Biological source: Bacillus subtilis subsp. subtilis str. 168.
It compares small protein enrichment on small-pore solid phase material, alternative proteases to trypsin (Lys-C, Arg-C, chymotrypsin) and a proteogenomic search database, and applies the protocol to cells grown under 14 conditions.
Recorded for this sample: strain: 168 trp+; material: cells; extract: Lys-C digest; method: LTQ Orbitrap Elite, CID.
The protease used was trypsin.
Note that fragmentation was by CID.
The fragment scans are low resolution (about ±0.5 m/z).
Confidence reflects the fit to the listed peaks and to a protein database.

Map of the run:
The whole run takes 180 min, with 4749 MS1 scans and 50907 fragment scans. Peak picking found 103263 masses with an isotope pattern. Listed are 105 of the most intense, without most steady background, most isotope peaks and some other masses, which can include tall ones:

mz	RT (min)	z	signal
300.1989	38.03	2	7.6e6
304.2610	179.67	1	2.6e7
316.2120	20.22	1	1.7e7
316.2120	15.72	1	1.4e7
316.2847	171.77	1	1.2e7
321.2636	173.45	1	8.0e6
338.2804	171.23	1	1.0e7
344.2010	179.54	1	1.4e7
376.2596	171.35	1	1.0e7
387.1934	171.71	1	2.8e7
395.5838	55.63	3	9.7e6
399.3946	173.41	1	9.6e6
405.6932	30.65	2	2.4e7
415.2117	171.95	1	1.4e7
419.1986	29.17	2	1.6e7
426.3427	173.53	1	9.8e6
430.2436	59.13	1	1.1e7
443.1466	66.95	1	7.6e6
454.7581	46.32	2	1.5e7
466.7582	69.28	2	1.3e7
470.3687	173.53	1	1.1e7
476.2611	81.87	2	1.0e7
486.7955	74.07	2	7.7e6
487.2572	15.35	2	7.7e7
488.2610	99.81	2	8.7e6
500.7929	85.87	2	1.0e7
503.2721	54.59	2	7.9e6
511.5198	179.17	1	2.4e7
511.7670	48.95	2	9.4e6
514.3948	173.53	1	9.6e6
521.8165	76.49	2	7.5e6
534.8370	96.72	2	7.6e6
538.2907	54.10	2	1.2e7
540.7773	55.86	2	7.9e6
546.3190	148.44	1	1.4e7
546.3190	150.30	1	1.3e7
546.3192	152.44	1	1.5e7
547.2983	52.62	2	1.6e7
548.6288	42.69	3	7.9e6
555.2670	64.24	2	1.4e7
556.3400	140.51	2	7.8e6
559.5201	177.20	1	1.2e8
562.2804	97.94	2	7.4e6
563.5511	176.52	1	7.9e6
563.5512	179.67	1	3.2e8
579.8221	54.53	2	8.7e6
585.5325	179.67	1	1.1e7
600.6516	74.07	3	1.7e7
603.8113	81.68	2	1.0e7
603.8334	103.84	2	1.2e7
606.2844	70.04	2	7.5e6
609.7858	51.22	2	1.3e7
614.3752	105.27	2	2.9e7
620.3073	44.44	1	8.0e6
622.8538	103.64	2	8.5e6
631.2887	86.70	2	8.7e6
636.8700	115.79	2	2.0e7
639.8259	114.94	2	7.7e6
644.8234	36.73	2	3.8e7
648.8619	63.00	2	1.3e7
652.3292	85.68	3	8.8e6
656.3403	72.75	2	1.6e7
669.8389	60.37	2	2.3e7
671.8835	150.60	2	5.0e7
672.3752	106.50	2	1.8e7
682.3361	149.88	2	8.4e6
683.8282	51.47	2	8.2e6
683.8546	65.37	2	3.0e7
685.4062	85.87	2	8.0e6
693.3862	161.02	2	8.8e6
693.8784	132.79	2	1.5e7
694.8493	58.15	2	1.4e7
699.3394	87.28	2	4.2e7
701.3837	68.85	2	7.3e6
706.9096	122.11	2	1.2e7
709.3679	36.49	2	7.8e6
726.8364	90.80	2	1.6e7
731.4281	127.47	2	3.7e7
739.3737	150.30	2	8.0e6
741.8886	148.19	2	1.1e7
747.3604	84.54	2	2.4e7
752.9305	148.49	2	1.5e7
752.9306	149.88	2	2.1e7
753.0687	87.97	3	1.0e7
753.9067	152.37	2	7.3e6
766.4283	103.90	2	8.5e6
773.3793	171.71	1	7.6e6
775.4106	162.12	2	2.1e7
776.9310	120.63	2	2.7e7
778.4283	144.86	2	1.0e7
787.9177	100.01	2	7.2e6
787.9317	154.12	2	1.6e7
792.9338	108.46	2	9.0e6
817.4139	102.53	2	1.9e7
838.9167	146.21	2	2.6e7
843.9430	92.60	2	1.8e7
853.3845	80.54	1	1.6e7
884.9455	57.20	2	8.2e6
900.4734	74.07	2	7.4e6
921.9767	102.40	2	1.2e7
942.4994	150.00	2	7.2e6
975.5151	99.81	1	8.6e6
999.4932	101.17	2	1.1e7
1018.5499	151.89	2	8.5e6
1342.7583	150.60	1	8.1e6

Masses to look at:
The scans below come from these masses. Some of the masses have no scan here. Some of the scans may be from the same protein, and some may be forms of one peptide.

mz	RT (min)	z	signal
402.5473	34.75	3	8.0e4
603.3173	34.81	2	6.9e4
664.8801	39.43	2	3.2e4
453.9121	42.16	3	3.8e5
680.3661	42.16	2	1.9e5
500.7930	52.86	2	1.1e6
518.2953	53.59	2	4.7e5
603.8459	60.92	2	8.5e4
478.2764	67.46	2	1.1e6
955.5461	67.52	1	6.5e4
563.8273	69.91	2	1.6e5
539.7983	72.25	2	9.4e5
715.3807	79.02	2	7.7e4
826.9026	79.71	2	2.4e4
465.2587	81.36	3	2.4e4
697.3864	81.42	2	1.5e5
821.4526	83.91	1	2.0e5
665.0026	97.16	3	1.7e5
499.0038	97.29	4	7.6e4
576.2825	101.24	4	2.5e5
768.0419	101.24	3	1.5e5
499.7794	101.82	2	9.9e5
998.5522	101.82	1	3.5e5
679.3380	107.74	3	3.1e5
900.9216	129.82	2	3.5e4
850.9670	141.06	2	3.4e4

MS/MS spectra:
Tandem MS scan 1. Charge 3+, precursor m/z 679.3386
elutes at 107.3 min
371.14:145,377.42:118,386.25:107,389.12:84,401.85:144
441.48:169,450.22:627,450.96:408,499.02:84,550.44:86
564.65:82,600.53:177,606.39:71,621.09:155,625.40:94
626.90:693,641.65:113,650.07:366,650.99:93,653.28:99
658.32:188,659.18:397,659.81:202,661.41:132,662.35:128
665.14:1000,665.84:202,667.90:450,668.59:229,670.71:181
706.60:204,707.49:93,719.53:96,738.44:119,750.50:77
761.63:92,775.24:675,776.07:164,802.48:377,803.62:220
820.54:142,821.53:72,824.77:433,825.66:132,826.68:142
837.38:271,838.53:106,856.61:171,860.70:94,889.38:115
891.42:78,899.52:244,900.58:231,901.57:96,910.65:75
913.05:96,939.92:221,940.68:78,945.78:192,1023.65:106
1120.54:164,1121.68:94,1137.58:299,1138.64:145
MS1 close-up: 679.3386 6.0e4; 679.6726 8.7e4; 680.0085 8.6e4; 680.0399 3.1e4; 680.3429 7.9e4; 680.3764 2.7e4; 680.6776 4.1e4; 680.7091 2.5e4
First choice: (+43.01)-DTEVHIVWNPPWTRDK
ID confidence: more likely than not
From: Fe-S protein maturation auxiliary factor YitW (yitW, P70949), if the peptide is right
Fragment matches:
ion	m/z
y6	802.48
y7	899.52
y7(2+)	450.22
y9(2+)	600.53
y10(2+)	650.07
y11(2+)	706.60
y12(2+)	775.24
y13(2+)	824.77
y14(2+)	889.38
y15(2+)	939.92
y15(3+)	626.90
b3	389.12
b5	625.40
b6	738.44
b7	837.38
b8	1023.65
b9	1137.58
b15(2+)	945.78
b3-H2O	371.14
b12-H2O(2+)	750.50
y6+i	803.62
b7+i	838.53
b9+i	1138.64

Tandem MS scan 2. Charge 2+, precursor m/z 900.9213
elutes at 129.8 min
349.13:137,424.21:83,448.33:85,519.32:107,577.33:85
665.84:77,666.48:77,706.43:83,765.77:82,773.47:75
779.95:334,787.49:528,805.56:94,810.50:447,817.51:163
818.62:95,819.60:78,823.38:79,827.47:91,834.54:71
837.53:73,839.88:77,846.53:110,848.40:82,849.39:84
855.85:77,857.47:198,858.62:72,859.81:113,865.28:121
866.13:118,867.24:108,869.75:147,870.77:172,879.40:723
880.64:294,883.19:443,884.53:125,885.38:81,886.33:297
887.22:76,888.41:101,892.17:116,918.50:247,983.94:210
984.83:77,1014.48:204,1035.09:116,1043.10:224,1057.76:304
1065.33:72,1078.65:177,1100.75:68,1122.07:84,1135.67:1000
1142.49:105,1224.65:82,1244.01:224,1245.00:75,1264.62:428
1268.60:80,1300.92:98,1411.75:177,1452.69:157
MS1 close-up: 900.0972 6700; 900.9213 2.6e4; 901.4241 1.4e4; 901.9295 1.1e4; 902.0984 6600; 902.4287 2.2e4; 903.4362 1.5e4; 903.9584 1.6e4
First choice: EIFFEGC(+57.02)MPIEVMAK
ID confidence: almost certain
From: Methylenetetrahydrofolate--tRNA-(uracil-5-)-methyltransferase TrmFO (trmFO, P39815)
Fragment matches:
ion	m/z
y3	349.13
y4	448.33
y5	577.33
y7	787.49
y8	918.50
y9	1078.65
y10	1135.67
y11	1264.62
y12	1411.75
y12(2+)	706.43
y13(2+)	779.95
b5	666.48
b8	1014.48
b10	1224.65
b12	1452.69
b4-H2O	519.32
p-H2O(2+)	892.17

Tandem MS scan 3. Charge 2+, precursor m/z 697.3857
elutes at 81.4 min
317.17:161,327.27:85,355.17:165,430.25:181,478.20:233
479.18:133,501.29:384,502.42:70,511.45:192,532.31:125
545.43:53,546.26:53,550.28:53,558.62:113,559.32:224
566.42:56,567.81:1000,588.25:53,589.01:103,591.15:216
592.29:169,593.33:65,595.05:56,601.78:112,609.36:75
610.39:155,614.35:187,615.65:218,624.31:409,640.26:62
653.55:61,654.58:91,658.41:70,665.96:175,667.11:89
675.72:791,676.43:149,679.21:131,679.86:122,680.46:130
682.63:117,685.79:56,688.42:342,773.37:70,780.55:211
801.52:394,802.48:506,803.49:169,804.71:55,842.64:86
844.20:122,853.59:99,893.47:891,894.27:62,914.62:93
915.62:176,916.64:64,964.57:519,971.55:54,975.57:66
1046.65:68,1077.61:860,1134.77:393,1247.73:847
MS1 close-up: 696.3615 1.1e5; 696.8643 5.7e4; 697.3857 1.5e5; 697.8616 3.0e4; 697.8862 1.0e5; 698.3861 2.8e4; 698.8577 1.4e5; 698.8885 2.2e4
First choice: MSRYAK(+43.01)IALGIQ
ID confidence: highly likely
From: Fe-S protein maturation auxiliary factor YitW (yitW, P70949)
Fragment matches:
ion	m/z
y3	317.17
y4	430.25
y5	501.29
y6	614.35
b5	609.36
b6	780.55
b7	893.47
b8	964.57
b9	1077.61
b10	1134.77
b10(2+)	567.81
b11	1247.73
b11(2+)	624.31
p-H2O(2+)	688.42
y5+i	502.42

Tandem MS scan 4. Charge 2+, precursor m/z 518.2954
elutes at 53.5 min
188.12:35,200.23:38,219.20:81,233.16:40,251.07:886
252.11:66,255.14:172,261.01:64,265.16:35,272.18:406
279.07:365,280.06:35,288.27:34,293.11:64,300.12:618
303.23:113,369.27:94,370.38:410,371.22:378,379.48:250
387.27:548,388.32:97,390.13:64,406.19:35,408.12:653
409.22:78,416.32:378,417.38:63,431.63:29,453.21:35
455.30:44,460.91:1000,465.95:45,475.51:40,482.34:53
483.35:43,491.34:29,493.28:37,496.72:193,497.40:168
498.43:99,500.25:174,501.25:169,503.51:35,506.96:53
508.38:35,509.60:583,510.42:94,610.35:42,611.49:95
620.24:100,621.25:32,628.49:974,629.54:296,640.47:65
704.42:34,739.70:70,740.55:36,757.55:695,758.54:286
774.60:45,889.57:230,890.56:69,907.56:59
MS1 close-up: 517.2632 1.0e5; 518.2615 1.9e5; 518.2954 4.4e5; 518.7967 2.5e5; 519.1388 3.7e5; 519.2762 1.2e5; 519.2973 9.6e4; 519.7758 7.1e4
First choice: DYEIVLRK
ID confidence: almost certain
From: Septum site-determining protein DivIVA (divIVA, P71021)
Fragment matches:
ion	m/z
y2	303.23
y3	416.32
y5	628.49
y6	757.55
y6(2+)	379.48
y7(2+)	460.91
b2	279.07
b3	408.12
b5	620.24
b7	889.57
y4-H2O	497.40
y5-NH3	611.49
b2-H2O	261.01
b3-H2O	390.13
a2	251.07
a4	493.28
p-H2O(2+)	509.60
b3+i	409.22
y3+i	417.38
b5+i	621.25
y5+i	629.54
y6+i	758.54
b7+i	890.56

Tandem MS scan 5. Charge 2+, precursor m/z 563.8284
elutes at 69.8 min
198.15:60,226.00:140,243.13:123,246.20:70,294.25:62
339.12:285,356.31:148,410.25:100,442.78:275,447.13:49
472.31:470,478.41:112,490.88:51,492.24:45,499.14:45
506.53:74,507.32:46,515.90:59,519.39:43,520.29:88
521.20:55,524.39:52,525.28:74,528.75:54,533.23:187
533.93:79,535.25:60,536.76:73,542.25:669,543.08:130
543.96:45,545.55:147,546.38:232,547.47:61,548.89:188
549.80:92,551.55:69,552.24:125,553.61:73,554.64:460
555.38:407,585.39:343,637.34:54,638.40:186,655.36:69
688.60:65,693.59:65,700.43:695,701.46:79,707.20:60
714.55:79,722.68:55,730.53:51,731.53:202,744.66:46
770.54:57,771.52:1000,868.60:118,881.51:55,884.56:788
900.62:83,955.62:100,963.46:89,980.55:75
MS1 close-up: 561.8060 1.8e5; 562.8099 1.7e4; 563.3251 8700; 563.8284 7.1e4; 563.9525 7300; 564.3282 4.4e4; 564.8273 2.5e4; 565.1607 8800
First choice: (+43.01)-KALADLPEVK
ID confidence: about even
Alternative assignments: K(+43.01)ALADLPEVK, about even
The peaks do not settle the modification site.
From: Fe-S protein maturation auxiliary factor YitW (yitW, P70949)
Fragment matches, assuming the first:
ion	m/z
y2	246.20
y4	472.31
y5	585.39
y6	700.43
y7	771.52
y8	884.56
y8(2+)	442.78
y9	955.62
y9(2+)	478.41
b2	243.13
b3	356.31
b5	542.25
b6	655.36
b8	881.51
b9	980.55
b3-NH3	339.12
b4-NH3	410.25
b5-H2O	524.39
b5-NH3	525.28
b6-H2O	637.34
b6-NH3	638.40
b9-NH3	963.46
p-H2O(2+)	554.64
b5+i	543.08
y6+i	701.46

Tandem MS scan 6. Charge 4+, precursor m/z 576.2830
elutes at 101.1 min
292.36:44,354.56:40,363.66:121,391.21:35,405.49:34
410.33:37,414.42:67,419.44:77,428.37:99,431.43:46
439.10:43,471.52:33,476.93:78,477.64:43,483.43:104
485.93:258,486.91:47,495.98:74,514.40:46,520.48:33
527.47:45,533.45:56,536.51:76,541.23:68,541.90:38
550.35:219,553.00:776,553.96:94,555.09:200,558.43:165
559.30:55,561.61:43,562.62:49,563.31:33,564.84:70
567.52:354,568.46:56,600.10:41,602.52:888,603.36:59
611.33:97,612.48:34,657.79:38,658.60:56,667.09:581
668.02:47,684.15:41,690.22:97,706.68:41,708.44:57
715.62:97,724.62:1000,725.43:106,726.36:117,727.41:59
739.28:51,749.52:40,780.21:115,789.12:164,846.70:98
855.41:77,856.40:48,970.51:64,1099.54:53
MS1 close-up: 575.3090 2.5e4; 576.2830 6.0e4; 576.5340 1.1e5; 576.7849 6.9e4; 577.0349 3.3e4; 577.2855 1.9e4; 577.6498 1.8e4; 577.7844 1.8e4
First choice: SFRGYDEDEVNEFLAQVRK
ID confidence: almost certain
From: Septum site-determining protein DivIVA (divIVA, P71021)
Fragment matches:
ion	m/z
y9(2+)	553.00
y10(2+)	602.52
y11(2+)	667.09
y12(2+)	724.62
y12(3+)	483.43
y13(2+)	789.12
y14(2+)	846.70
y17(3+)	690.22
b3	391.21
b5	611.33
b6	726.36
b6(2+)	363.66
b7	855.41
b7(2+)	428.37
b8	970.51
b8(2+)	485.93
b9	1099.54
b9(2+)	550.35
y12-H2O(2+)	715.62
y13-H2O(2+)	780.21
b6-H2O	708.44
b5+i	612.48
b6+i	727.41
b7+i	856.40

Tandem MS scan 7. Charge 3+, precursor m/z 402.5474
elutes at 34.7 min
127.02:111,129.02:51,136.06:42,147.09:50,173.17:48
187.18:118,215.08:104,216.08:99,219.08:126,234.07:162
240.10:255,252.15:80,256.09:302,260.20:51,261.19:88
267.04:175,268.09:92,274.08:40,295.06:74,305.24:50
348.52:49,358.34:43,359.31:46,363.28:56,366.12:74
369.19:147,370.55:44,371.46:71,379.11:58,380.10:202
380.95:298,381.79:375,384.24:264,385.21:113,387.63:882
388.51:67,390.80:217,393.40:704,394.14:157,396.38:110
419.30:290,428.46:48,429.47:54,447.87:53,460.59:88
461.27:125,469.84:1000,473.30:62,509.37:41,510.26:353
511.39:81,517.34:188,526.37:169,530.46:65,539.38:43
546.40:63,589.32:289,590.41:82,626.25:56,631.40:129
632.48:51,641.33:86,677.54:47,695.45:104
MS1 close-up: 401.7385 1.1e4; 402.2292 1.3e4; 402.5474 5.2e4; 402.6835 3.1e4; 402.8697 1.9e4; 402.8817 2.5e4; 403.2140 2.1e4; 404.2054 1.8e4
First choice: (+57.02)-PLTPNDIHNK
ID confidence: highly likely
From: Septum site-determining protein DivIVA (divIVA, P71021)
Fragment matches:
ion	m/z
y1	147.09
y2	261.19
y4(2+)	256.09
y5	626.25
y7(2+)	419.30
y8(2+)	469.84
y9(2+)	526.37
b3	369.19
b6	695.45
b8(2+)	473.30
b9(2+)	530.46
a1	127.02
a2	240.10

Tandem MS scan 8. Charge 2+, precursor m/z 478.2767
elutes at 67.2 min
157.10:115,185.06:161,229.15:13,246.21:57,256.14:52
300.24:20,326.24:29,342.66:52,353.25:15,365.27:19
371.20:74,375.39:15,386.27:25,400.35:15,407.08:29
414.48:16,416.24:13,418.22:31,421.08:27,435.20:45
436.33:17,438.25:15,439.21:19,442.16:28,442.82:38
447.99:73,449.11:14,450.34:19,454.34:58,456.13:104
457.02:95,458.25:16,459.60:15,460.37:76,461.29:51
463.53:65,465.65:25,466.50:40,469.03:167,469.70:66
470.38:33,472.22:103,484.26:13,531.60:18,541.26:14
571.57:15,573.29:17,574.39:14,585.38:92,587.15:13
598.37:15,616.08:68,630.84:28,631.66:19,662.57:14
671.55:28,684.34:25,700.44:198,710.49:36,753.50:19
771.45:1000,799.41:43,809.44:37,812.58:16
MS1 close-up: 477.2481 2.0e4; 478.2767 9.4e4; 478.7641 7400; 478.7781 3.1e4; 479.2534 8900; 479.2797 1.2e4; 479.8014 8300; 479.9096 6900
First choice: ALADLPEVK
ID confidence: almost certain
From: Fe-S protein maturation auxiliary factor YitW (yitW, P70949)
Fragment matches:
ion	m/z
y2	246.21
y4	472.22
y5	585.38
y6	700.44
y7	771.45
y7(2+)	386.27
y8(2+)	442.82
b2	185.06
b3	256.14
b4	371.20
b7	710.49
b8	809.44
y4-H2O	454.34
a2	157.10
p-H2O(2+)	469.03

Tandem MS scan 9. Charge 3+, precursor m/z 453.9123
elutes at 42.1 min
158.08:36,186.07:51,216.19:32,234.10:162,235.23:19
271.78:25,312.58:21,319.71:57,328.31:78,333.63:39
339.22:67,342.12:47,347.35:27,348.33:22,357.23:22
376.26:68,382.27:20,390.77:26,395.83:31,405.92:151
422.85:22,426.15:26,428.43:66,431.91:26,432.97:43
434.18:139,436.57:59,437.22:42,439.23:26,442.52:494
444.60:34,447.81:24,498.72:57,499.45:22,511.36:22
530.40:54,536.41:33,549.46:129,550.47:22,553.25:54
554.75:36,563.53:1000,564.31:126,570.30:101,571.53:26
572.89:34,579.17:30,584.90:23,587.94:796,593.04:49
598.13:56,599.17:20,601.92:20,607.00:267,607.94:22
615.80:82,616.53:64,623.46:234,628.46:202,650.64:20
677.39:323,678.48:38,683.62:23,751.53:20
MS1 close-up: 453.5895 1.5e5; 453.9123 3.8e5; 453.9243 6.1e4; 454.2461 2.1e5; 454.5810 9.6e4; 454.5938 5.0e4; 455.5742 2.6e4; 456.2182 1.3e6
First choice: NADRIINESLSK
ID confidence: almost certain
From: Septum site-determining protein DivIVA (divIVA, P71021)
Fragment matches:
ion	m/z
y2	234.10
y3	347.35
y4	434.18
y6	677.39
y10(2+)	587.94
y11(2+)	623.46
b2	186.07
b5	570.30
a2	158.08
y5 or b10(2+)	563.53
y6+i	678.48

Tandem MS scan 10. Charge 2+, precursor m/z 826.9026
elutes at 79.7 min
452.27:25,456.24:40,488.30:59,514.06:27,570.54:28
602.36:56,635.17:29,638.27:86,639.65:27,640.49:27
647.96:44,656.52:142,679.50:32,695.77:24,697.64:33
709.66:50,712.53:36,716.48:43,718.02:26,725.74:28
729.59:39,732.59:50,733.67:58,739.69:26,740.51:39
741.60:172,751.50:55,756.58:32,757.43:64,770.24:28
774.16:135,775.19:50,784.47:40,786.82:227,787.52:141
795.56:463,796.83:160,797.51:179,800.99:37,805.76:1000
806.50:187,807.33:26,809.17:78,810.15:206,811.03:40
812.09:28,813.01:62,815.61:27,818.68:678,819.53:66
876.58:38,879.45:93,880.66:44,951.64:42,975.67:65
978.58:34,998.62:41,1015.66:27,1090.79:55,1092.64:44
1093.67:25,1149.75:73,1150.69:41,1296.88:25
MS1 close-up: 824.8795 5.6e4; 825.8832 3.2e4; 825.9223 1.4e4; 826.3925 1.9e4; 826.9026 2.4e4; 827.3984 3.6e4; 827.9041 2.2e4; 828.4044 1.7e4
First choice: GGGANFGNVQIGESFAK
ID confidence: almost certain
From: Probable oxidoreductase YyaE (yyaE, P37519)
Fragment matches:
ion	m/z
y4	452.27
y6	638.27
y7	751.50
y8	879.45
y9	978.58
y10	1092.64
y14(2+)	741.60
b9	774.16
b11	1015.66
b9-NH3	757.43
b9+i	775.19
y10+i	1093.67

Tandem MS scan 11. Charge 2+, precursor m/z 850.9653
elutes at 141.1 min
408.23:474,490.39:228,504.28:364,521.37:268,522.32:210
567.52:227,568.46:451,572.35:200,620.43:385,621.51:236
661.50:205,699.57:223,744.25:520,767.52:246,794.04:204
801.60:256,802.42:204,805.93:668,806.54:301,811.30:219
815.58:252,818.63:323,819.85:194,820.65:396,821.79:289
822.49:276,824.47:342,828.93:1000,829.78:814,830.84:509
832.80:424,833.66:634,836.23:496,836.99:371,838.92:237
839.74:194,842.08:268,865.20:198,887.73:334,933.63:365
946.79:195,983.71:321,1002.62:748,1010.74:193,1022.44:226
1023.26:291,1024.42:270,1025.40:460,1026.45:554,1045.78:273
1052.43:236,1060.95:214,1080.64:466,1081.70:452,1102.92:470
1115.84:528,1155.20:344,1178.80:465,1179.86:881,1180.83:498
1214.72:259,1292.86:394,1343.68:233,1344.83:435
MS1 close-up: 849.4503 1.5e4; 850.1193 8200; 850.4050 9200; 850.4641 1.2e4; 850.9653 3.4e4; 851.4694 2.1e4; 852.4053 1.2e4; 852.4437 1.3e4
First choice: (+43.01)-GATITVIDPIFNPTAK
ID confidence: less likely
From: Probable oxidoreductase YyaE (yyaE, P37519), if the peptide is right
Fragment matches:
ion	m/z
y8	887.73
y9	1002.62
y10	1115.84
y11	1214.72
b7	699.57
p-H2O(2+)	842.08

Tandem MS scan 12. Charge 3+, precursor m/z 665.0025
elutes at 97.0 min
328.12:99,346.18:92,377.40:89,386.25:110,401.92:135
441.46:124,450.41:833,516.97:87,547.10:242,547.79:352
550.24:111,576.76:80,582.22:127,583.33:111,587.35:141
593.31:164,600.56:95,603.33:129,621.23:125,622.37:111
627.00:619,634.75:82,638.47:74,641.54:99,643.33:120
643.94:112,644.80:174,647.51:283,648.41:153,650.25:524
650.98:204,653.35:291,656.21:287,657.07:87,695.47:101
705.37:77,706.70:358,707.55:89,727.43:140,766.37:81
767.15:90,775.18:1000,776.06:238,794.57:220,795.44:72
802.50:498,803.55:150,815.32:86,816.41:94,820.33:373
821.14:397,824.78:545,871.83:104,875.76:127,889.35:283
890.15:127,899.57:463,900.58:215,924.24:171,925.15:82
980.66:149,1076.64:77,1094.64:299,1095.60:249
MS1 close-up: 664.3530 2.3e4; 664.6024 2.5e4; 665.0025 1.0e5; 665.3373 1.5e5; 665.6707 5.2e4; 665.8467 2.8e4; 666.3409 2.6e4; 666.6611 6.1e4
First choice: DTEVHIVWNPPWTRDK
ID confidence: almost certain
From: Fe-S protein maturation auxiliary factor YitW (yitW, P70949)
Fragment matches:
ion	m/z
y5	705.37
y6	802.50
y6(2+)	401.92
y7	899.57
y7(2+)	450.41
y9(2+)	600.56
y10(2+)	650.25
y11(2+)	706.70
y12(2+)	775.18
y13(2+)	824.78
y14(2+)	889.35
y14(3+)	593.31
y15(3+)	627.00
b3	346.18
b5	582.22
b6	695.47
b7	794.57
b8	980.66
b9	1094.64
b9(2+)	547.79
b15(2+)	924.24
b3-H2O	328.12
b9-H2O	1076.64
b7+i	795.44
y6+i	803.55
y7+i	900.58
b9+i	1095.60

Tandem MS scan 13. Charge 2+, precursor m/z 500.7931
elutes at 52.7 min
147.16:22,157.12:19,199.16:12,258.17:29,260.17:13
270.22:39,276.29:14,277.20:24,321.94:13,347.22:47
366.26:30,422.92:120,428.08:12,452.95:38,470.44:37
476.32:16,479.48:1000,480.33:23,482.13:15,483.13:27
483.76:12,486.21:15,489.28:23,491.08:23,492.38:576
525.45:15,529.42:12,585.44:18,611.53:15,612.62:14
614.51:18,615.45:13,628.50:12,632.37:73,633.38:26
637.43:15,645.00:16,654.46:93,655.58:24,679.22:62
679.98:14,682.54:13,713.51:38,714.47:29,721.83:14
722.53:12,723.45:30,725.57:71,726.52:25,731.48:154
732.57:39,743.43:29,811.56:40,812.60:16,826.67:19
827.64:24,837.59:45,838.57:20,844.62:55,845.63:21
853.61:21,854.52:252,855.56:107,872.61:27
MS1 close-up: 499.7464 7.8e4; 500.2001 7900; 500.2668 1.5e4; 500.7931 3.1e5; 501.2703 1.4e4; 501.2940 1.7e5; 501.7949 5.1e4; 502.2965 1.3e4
First choice: (+43.01)-LIVREAEK
ID confidence: highly likely
From: Septum site-determining protein DivIVA (divIVA, P71021)
Fragment matches:
ion	m/z
y1	147.16
y3	347.22
y5	632.37
y6	731.48
y6(2+)	366.26
y7	844.62
y7(2+)	422.92
b2	270.22
b5	654.46
b6	725.57
b7	854.52
y2-H2O	258.17
y6-H2O	713.51
b7-NH3	837.59
y5+i	633.38
b5+i	655.58
b6+i	726.52
y6+i	732.57
b7-NH3+i	838.57
y7+i	845.63
b7+i	855.56

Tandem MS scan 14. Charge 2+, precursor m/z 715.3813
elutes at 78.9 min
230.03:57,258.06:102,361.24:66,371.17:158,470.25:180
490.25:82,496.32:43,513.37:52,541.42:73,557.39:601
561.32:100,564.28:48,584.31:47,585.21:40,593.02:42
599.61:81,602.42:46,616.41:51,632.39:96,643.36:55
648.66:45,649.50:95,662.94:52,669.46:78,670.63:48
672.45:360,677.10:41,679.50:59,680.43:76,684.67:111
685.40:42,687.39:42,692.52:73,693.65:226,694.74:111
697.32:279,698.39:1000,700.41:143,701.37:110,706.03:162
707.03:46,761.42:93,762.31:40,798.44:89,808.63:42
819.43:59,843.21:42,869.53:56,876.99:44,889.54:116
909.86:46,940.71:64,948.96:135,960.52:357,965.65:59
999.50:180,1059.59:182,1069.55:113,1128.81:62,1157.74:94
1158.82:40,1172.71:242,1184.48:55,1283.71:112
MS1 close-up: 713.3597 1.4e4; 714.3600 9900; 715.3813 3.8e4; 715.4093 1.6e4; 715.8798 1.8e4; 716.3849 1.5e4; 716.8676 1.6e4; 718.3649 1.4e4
First choice: (+57.02)-SILVAQEAAEDVK
ID confidence: highly likely
From: Septum site-determining protein DivIVA (divIVA, P71021)
Fragment matches:
ion	m/z
y3	361.24
y4	490.25
y5	561.32
y6	632.39
y7	761.42
y8	889.54
y9	960.52
y10	1059.59
y11	1172.71
y12(2+)	643.36
b2	258.06
b3	371.17
b4	470.25
b5	541.42
b6	669.46
b7	798.44
b8	869.53
b10	1069.55
b12	1283.71
a5	513.37
y7+i	762.31

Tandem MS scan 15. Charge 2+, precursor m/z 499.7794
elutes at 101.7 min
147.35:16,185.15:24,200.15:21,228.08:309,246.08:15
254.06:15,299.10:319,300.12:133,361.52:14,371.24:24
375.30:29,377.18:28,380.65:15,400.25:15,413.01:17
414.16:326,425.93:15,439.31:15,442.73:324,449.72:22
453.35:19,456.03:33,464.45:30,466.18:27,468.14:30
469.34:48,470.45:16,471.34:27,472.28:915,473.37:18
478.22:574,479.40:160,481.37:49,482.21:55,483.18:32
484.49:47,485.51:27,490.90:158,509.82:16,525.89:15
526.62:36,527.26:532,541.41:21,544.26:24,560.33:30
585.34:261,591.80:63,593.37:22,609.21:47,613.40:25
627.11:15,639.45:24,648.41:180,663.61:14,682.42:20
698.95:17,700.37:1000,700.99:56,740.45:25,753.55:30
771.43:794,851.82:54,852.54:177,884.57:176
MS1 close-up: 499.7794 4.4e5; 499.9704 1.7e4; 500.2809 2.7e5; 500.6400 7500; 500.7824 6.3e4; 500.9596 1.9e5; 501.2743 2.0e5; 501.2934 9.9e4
Against scan 8, this peptide measures about 43.01 Da heavier. Shared peaks include scan 8's y4, y5, y6, y7 and y8(2+). Shifted by that mass: that scan's b2 to 228.08, b3 to 299.10, b4 to 414.16, b8 to 852.54.
First choice: (+43.01)-ALADLPEVK
ID confidence: highly likely
From: Fe-S protein maturation auxiliary factor YitW (yitW, P70949)
Fragment matches:
ion	m/z
y3	375.30
y4	472.28
y5	585.34
y6	700.37
y7	771.43
y8	884.57
y8(2+)	442.73
b2	228.08
b3	299.10
b4	414.16
b5	527.26
b8	852.54
a2	200.15
p-H2O(2+)	490.90
y4+i	473.37

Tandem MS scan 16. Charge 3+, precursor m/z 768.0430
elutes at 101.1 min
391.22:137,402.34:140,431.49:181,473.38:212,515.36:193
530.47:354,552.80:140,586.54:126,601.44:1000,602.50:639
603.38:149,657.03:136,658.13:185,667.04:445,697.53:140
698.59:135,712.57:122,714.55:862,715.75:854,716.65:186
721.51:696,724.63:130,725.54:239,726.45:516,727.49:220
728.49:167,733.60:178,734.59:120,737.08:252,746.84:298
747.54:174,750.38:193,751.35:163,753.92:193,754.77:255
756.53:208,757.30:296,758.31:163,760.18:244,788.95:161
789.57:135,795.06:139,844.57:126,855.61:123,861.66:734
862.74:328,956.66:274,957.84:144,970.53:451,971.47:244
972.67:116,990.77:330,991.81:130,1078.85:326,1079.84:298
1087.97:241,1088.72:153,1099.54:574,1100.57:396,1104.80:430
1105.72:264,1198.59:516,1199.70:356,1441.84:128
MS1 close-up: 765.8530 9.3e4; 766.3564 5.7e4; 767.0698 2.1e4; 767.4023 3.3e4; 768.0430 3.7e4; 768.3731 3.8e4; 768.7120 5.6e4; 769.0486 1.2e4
Same neutral mass as scan 6, in a different charge state and at about the same time. Recurring here: scan 6's b6, b7, b8, b9, y9(2+), y11(2+), y12(2+) and y13(2+).
First choice: SFRGYDEDEVNEFLAQVRK
ID confidence: almost certain
From: Septum site-determining protein DivIVA (divIVA, P71021)
Fragment matches:
ion	m/z
y3	402.34
y4	530.47
y5	601.44
y6	714.55
y7	861.66
y7(2+)	431.49
y8	990.77
y9	1104.80
y9(2+)	552.80
y11(2+)	667.04
y12(2+)	724.63
y13(2+)	788.95
y16(2+)	956.66
b3	391.22
b6	726.45
b7	855.61
b8	970.53
b9	1099.54
b10	1198.59
b11(2+)	657.03
b12	1441.84
b12(2+)	721.51
b13(2+)	795.06
b18(2+)	1078.85
y6-NH3	697.53
y7-NH3	844.57
y11-H2O(2+)	658.13
b12-H2O(2+)	712.57
b6+i	727.49
y7+i	862.74
b8+i	971.47
y8+i	991.81
b9+i	1100.57
y9+i	1105.72
b10+i	1199.70

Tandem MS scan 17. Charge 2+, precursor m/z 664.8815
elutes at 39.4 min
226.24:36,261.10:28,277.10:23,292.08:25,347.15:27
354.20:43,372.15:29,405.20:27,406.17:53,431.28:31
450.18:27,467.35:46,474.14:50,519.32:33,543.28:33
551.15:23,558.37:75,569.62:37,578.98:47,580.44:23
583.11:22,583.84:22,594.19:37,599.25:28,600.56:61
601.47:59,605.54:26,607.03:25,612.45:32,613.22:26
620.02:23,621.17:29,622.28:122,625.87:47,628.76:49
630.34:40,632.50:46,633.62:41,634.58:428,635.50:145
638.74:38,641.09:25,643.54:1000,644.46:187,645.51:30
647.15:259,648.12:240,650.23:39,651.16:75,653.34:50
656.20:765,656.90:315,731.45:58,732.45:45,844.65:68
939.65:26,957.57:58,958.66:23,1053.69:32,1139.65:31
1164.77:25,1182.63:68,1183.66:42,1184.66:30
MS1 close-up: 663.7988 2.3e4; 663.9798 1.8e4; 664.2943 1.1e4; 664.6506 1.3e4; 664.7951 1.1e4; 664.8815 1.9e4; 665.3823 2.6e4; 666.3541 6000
Against scan 13, this peptide measures about 328.18 Da heavier. Shared peaks include that scan's y3, y5, y6 and y7. Shifted by that mass: scan 13's b6 to 1053.69 (b9 here), b7 to 1182.63 (b10 here).
First choice: (+43.01)-EAKLIVREAEK
ID confidence: more likely than not
From: Septum site-determining protein DivIVA (divIVA, P71021), if the peptide is right
Fragment matches:
ion	m/z
y3	347.15
y5	632.50
y6	731.45
y7	844.65
y8	957.57
b3	372.15
b9	1053.69
b10	1182.63
y8-H2O	939.65
y10-NH3	1139.65
b2-H2O	226.24
b3-H2O	354.20
b4-H2O	467.35
b5-H2O	580.44
b10-H2O	1164.77
p-H2O(2+)	656.20
y8+i	958.66
b10+i	1183.66

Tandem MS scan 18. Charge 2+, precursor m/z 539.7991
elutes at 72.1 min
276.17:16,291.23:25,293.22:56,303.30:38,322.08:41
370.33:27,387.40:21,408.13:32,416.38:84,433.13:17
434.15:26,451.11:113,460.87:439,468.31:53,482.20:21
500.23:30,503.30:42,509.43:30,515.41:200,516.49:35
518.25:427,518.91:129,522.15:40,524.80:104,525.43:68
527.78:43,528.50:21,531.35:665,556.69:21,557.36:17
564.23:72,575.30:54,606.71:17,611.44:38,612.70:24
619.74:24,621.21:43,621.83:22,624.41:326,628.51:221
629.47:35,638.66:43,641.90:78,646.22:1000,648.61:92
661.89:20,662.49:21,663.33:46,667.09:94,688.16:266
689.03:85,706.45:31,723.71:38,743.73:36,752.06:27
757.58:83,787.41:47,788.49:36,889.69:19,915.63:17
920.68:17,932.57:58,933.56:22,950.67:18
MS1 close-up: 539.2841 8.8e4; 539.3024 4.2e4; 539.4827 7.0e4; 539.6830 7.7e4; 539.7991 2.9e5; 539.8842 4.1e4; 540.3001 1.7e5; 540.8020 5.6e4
Against scan 4, this peptide measures about 43.01 Da heavier. The peaks in common include that scan's y2, y3, y5, y6 and y7(2+). Shifted by that mass: scan 4's b2 to 322.08, b3 to 451.11, b5 to 663.33, b7 to 932.57.
First choice: (+43.01)-DYEIVLRK
ID confidence: highly likely
From: Septum site-determining protein DivIVA (divIVA, P71021)
Fragment matches:
ion	m/z
y2	303.30
y3	416.38
y4	515.41
y5	628.51
y6	757.58
y7(2+)	460.87
b2	322.08
b3	451.11
b4	564.23
b5	663.33
b7	932.57
y5-NH3	611.44
b3-H2O	433.13
y4+i	516.49
y5+i	629.47
b7+i	933.56

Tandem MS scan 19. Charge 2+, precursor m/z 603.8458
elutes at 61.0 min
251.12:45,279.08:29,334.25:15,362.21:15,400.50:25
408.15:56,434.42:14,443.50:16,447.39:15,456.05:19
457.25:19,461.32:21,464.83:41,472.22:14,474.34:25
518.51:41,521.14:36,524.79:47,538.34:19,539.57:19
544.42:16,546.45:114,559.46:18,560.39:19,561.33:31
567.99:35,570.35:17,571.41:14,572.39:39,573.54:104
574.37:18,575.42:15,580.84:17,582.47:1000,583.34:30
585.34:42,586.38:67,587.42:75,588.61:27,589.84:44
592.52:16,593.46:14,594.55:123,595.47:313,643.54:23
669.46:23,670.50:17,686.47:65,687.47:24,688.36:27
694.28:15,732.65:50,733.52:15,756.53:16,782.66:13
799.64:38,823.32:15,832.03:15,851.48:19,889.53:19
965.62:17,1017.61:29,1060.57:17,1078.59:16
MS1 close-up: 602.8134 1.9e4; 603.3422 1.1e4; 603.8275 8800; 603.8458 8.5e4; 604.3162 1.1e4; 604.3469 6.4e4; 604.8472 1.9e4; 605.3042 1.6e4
Relative to scan 4, the neutral mass is about 171.10 Da heavier. Shared peaks include scan 4's b2 and b3. Moved by the same mass, divided by the ion's charge: scan 4's y2 to 474.34 (y3 here), y3 to 587.42 (y4 here), y5 to 799.64 (y6 here), y6(2+) to 464.83 (y7(2+) here), y7(2+) to 546.45 (y8(2+) here).
First choice: DYEIVLRK(+43.01)K
ID confidence: highly likely
From: Septum site-determining protein DivIVA (divIVA, P71021)
Fragment matches:
ion	m/z
y3	474.34
y4	587.42
y5	686.47
y6	799.64
y6(2+)	400.50
y7(2+)	464.83
y8(2+)	546.45
b2	279.08
b3	408.15
b4	521.14
y5-NH3	669.46
a2	251.12
p-H2O(2+)	594.55
y4+i	588.61
y5+i	687.47

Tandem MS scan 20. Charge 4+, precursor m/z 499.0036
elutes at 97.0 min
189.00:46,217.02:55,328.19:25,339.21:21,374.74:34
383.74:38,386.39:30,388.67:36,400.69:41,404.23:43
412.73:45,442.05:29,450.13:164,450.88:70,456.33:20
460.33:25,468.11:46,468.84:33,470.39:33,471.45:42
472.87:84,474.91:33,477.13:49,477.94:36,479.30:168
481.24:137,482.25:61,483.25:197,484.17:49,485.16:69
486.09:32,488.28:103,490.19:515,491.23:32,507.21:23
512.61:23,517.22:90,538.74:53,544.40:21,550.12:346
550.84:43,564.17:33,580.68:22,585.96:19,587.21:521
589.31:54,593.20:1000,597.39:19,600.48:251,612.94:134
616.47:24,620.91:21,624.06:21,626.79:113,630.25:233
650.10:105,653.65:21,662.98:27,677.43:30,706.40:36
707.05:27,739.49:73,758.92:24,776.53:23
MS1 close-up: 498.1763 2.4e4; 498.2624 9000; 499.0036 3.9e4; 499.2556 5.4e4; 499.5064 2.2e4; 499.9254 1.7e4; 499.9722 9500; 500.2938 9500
Same neutral mass as scan 12, at another charge and at about the same time. The peaks in common include scan 12's y7(2+), y9(2+), y10(2+), y14(3+) and y15(3+).
First choice: DTEVHIVWNPPWTRDK
ID confidence: almost certain
From: Fe-S protein maturation auxiliary factor YitW (yitW, P70949)
Fragment matches:
ion	m/z
y7(2+)	450.13
y9(2+)	600.48
y10(2+)	650.10
y12(3+)	517.22
y13(3+)	550.12
y14(3+)	593.20
y15(3+)	626.79
b2	217.02
b10-H2O(2+) or y14-H2O(3+)	587.21

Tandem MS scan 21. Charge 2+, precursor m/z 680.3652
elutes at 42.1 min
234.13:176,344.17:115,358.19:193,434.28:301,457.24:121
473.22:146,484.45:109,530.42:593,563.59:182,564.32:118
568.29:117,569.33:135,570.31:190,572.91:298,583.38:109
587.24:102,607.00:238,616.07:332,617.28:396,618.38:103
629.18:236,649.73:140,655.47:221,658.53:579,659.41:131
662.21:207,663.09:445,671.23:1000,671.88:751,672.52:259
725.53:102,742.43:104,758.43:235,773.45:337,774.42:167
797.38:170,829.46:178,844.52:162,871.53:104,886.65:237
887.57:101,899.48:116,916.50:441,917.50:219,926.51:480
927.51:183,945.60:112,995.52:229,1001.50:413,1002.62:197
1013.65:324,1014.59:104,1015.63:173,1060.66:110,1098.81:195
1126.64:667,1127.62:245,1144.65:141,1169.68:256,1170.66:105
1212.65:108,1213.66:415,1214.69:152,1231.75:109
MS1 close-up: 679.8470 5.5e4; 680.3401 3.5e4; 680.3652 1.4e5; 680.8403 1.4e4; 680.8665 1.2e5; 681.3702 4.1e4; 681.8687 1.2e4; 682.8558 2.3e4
The same neutral mass as scan 9, in a different charge state and at about the same time. Shared peaks include scan 9's b5, y2 and y4.
First choice: NADRIINESLSK
ID confidence: almost certain
From: Septum site-determining protein DivIVA (divIVA, P71021)
Fragment matches:
ion	m/z
y2	234.13
y4	434.28
y9(2+)	530.42
b4	457.24
b5	570.31
b7	797.38
b8	926.51
b9	1013.65
b10	1126.64
b11	1213.66
y7-NH3	773.45
b9-H2O	995.52
a6	655.47
p-H2O(2+)	671.23
y7-NH3+i	774.42
b8+i	927.51
b9+i	1014.59
b10+i	1127.62
b11+i	1214.69

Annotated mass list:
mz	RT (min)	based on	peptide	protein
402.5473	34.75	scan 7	(+57.02)-PLTPNDIHNK	divIVA
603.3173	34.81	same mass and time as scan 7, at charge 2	(+57.02)-PLTPNDIHNK	divIVA
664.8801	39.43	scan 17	(+43.01)-EAKLIVREAEK (uncertain)	divIVA, if the peptide is right
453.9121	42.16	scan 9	NADRIINESLSK	divIVA
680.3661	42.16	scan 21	NADRIINESLSK	divIVA
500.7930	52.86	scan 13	(+43.01)-LIVREAEK	divIVA
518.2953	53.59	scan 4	DYEIVLRK	divIVA
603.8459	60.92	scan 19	DYEIVLRK(+43.01)K	divIVA
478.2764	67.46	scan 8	ALADLPEVK	yitW
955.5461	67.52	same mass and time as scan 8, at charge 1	ALADLPEVK	yitW
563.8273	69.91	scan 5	(+43.01)-KALADLPEVK (site uncertain)	yitW
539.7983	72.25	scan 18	(+43.01)-DYEIVLRK	divIVA
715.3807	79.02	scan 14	(+57.02)-SILVAQEAAEDVK	divIVA
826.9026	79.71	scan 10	GGGANFGNVQIGESFAK	yyaE
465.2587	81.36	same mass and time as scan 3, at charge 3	MSRYAK(+43.01)IALGIQ	yitW
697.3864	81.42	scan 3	MSRYAK(+43.01)IALGIQ	yitW
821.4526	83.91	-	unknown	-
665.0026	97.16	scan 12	DTEVHIVWNPPWTRDK	yitW
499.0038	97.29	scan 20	DTEVHIVWNPPWTRDK	yitW
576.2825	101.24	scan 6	SFRGYDEDEVNEFLAQVRK	divIVA
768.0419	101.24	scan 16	SFRGYDEDEVNEFLAQVRK	divIVA
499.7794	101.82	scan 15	(+43.01)-ALADLPEVK	yitW
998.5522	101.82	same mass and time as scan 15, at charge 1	(+43.01)-ALADLPEVK	yitW
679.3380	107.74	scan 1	(+43.01)-DTEVHIVWNPPWTRDK (uncertain)	yitW, if the peptide is right
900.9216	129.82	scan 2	EIFFEGC(+57.02)MPIEVMAK	trmFO
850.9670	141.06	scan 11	(+43.01)-GATITVIDPIFNPTAK (only a guess)	yyaE, if the peptide is right

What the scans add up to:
- Scans 3, 5, 8, 12, 15 and 20: 4 peptides of Fe-S protein maturation auxiliary factor YitW (yitW, P70949). These scans cover residues 65-102 of its 102 residues. Scan 1 may belong here too.
- Scans 4, 6, 7, 9, 13, 14, 16, 18, 19 and 21: 7 peptides of Septum site-determining protein DivIVA (divIVA, P71021). These scans cover residues 2-11, 16-43, 70-82 and 91-110 of its 164 residues. Scan 17 may belong here too.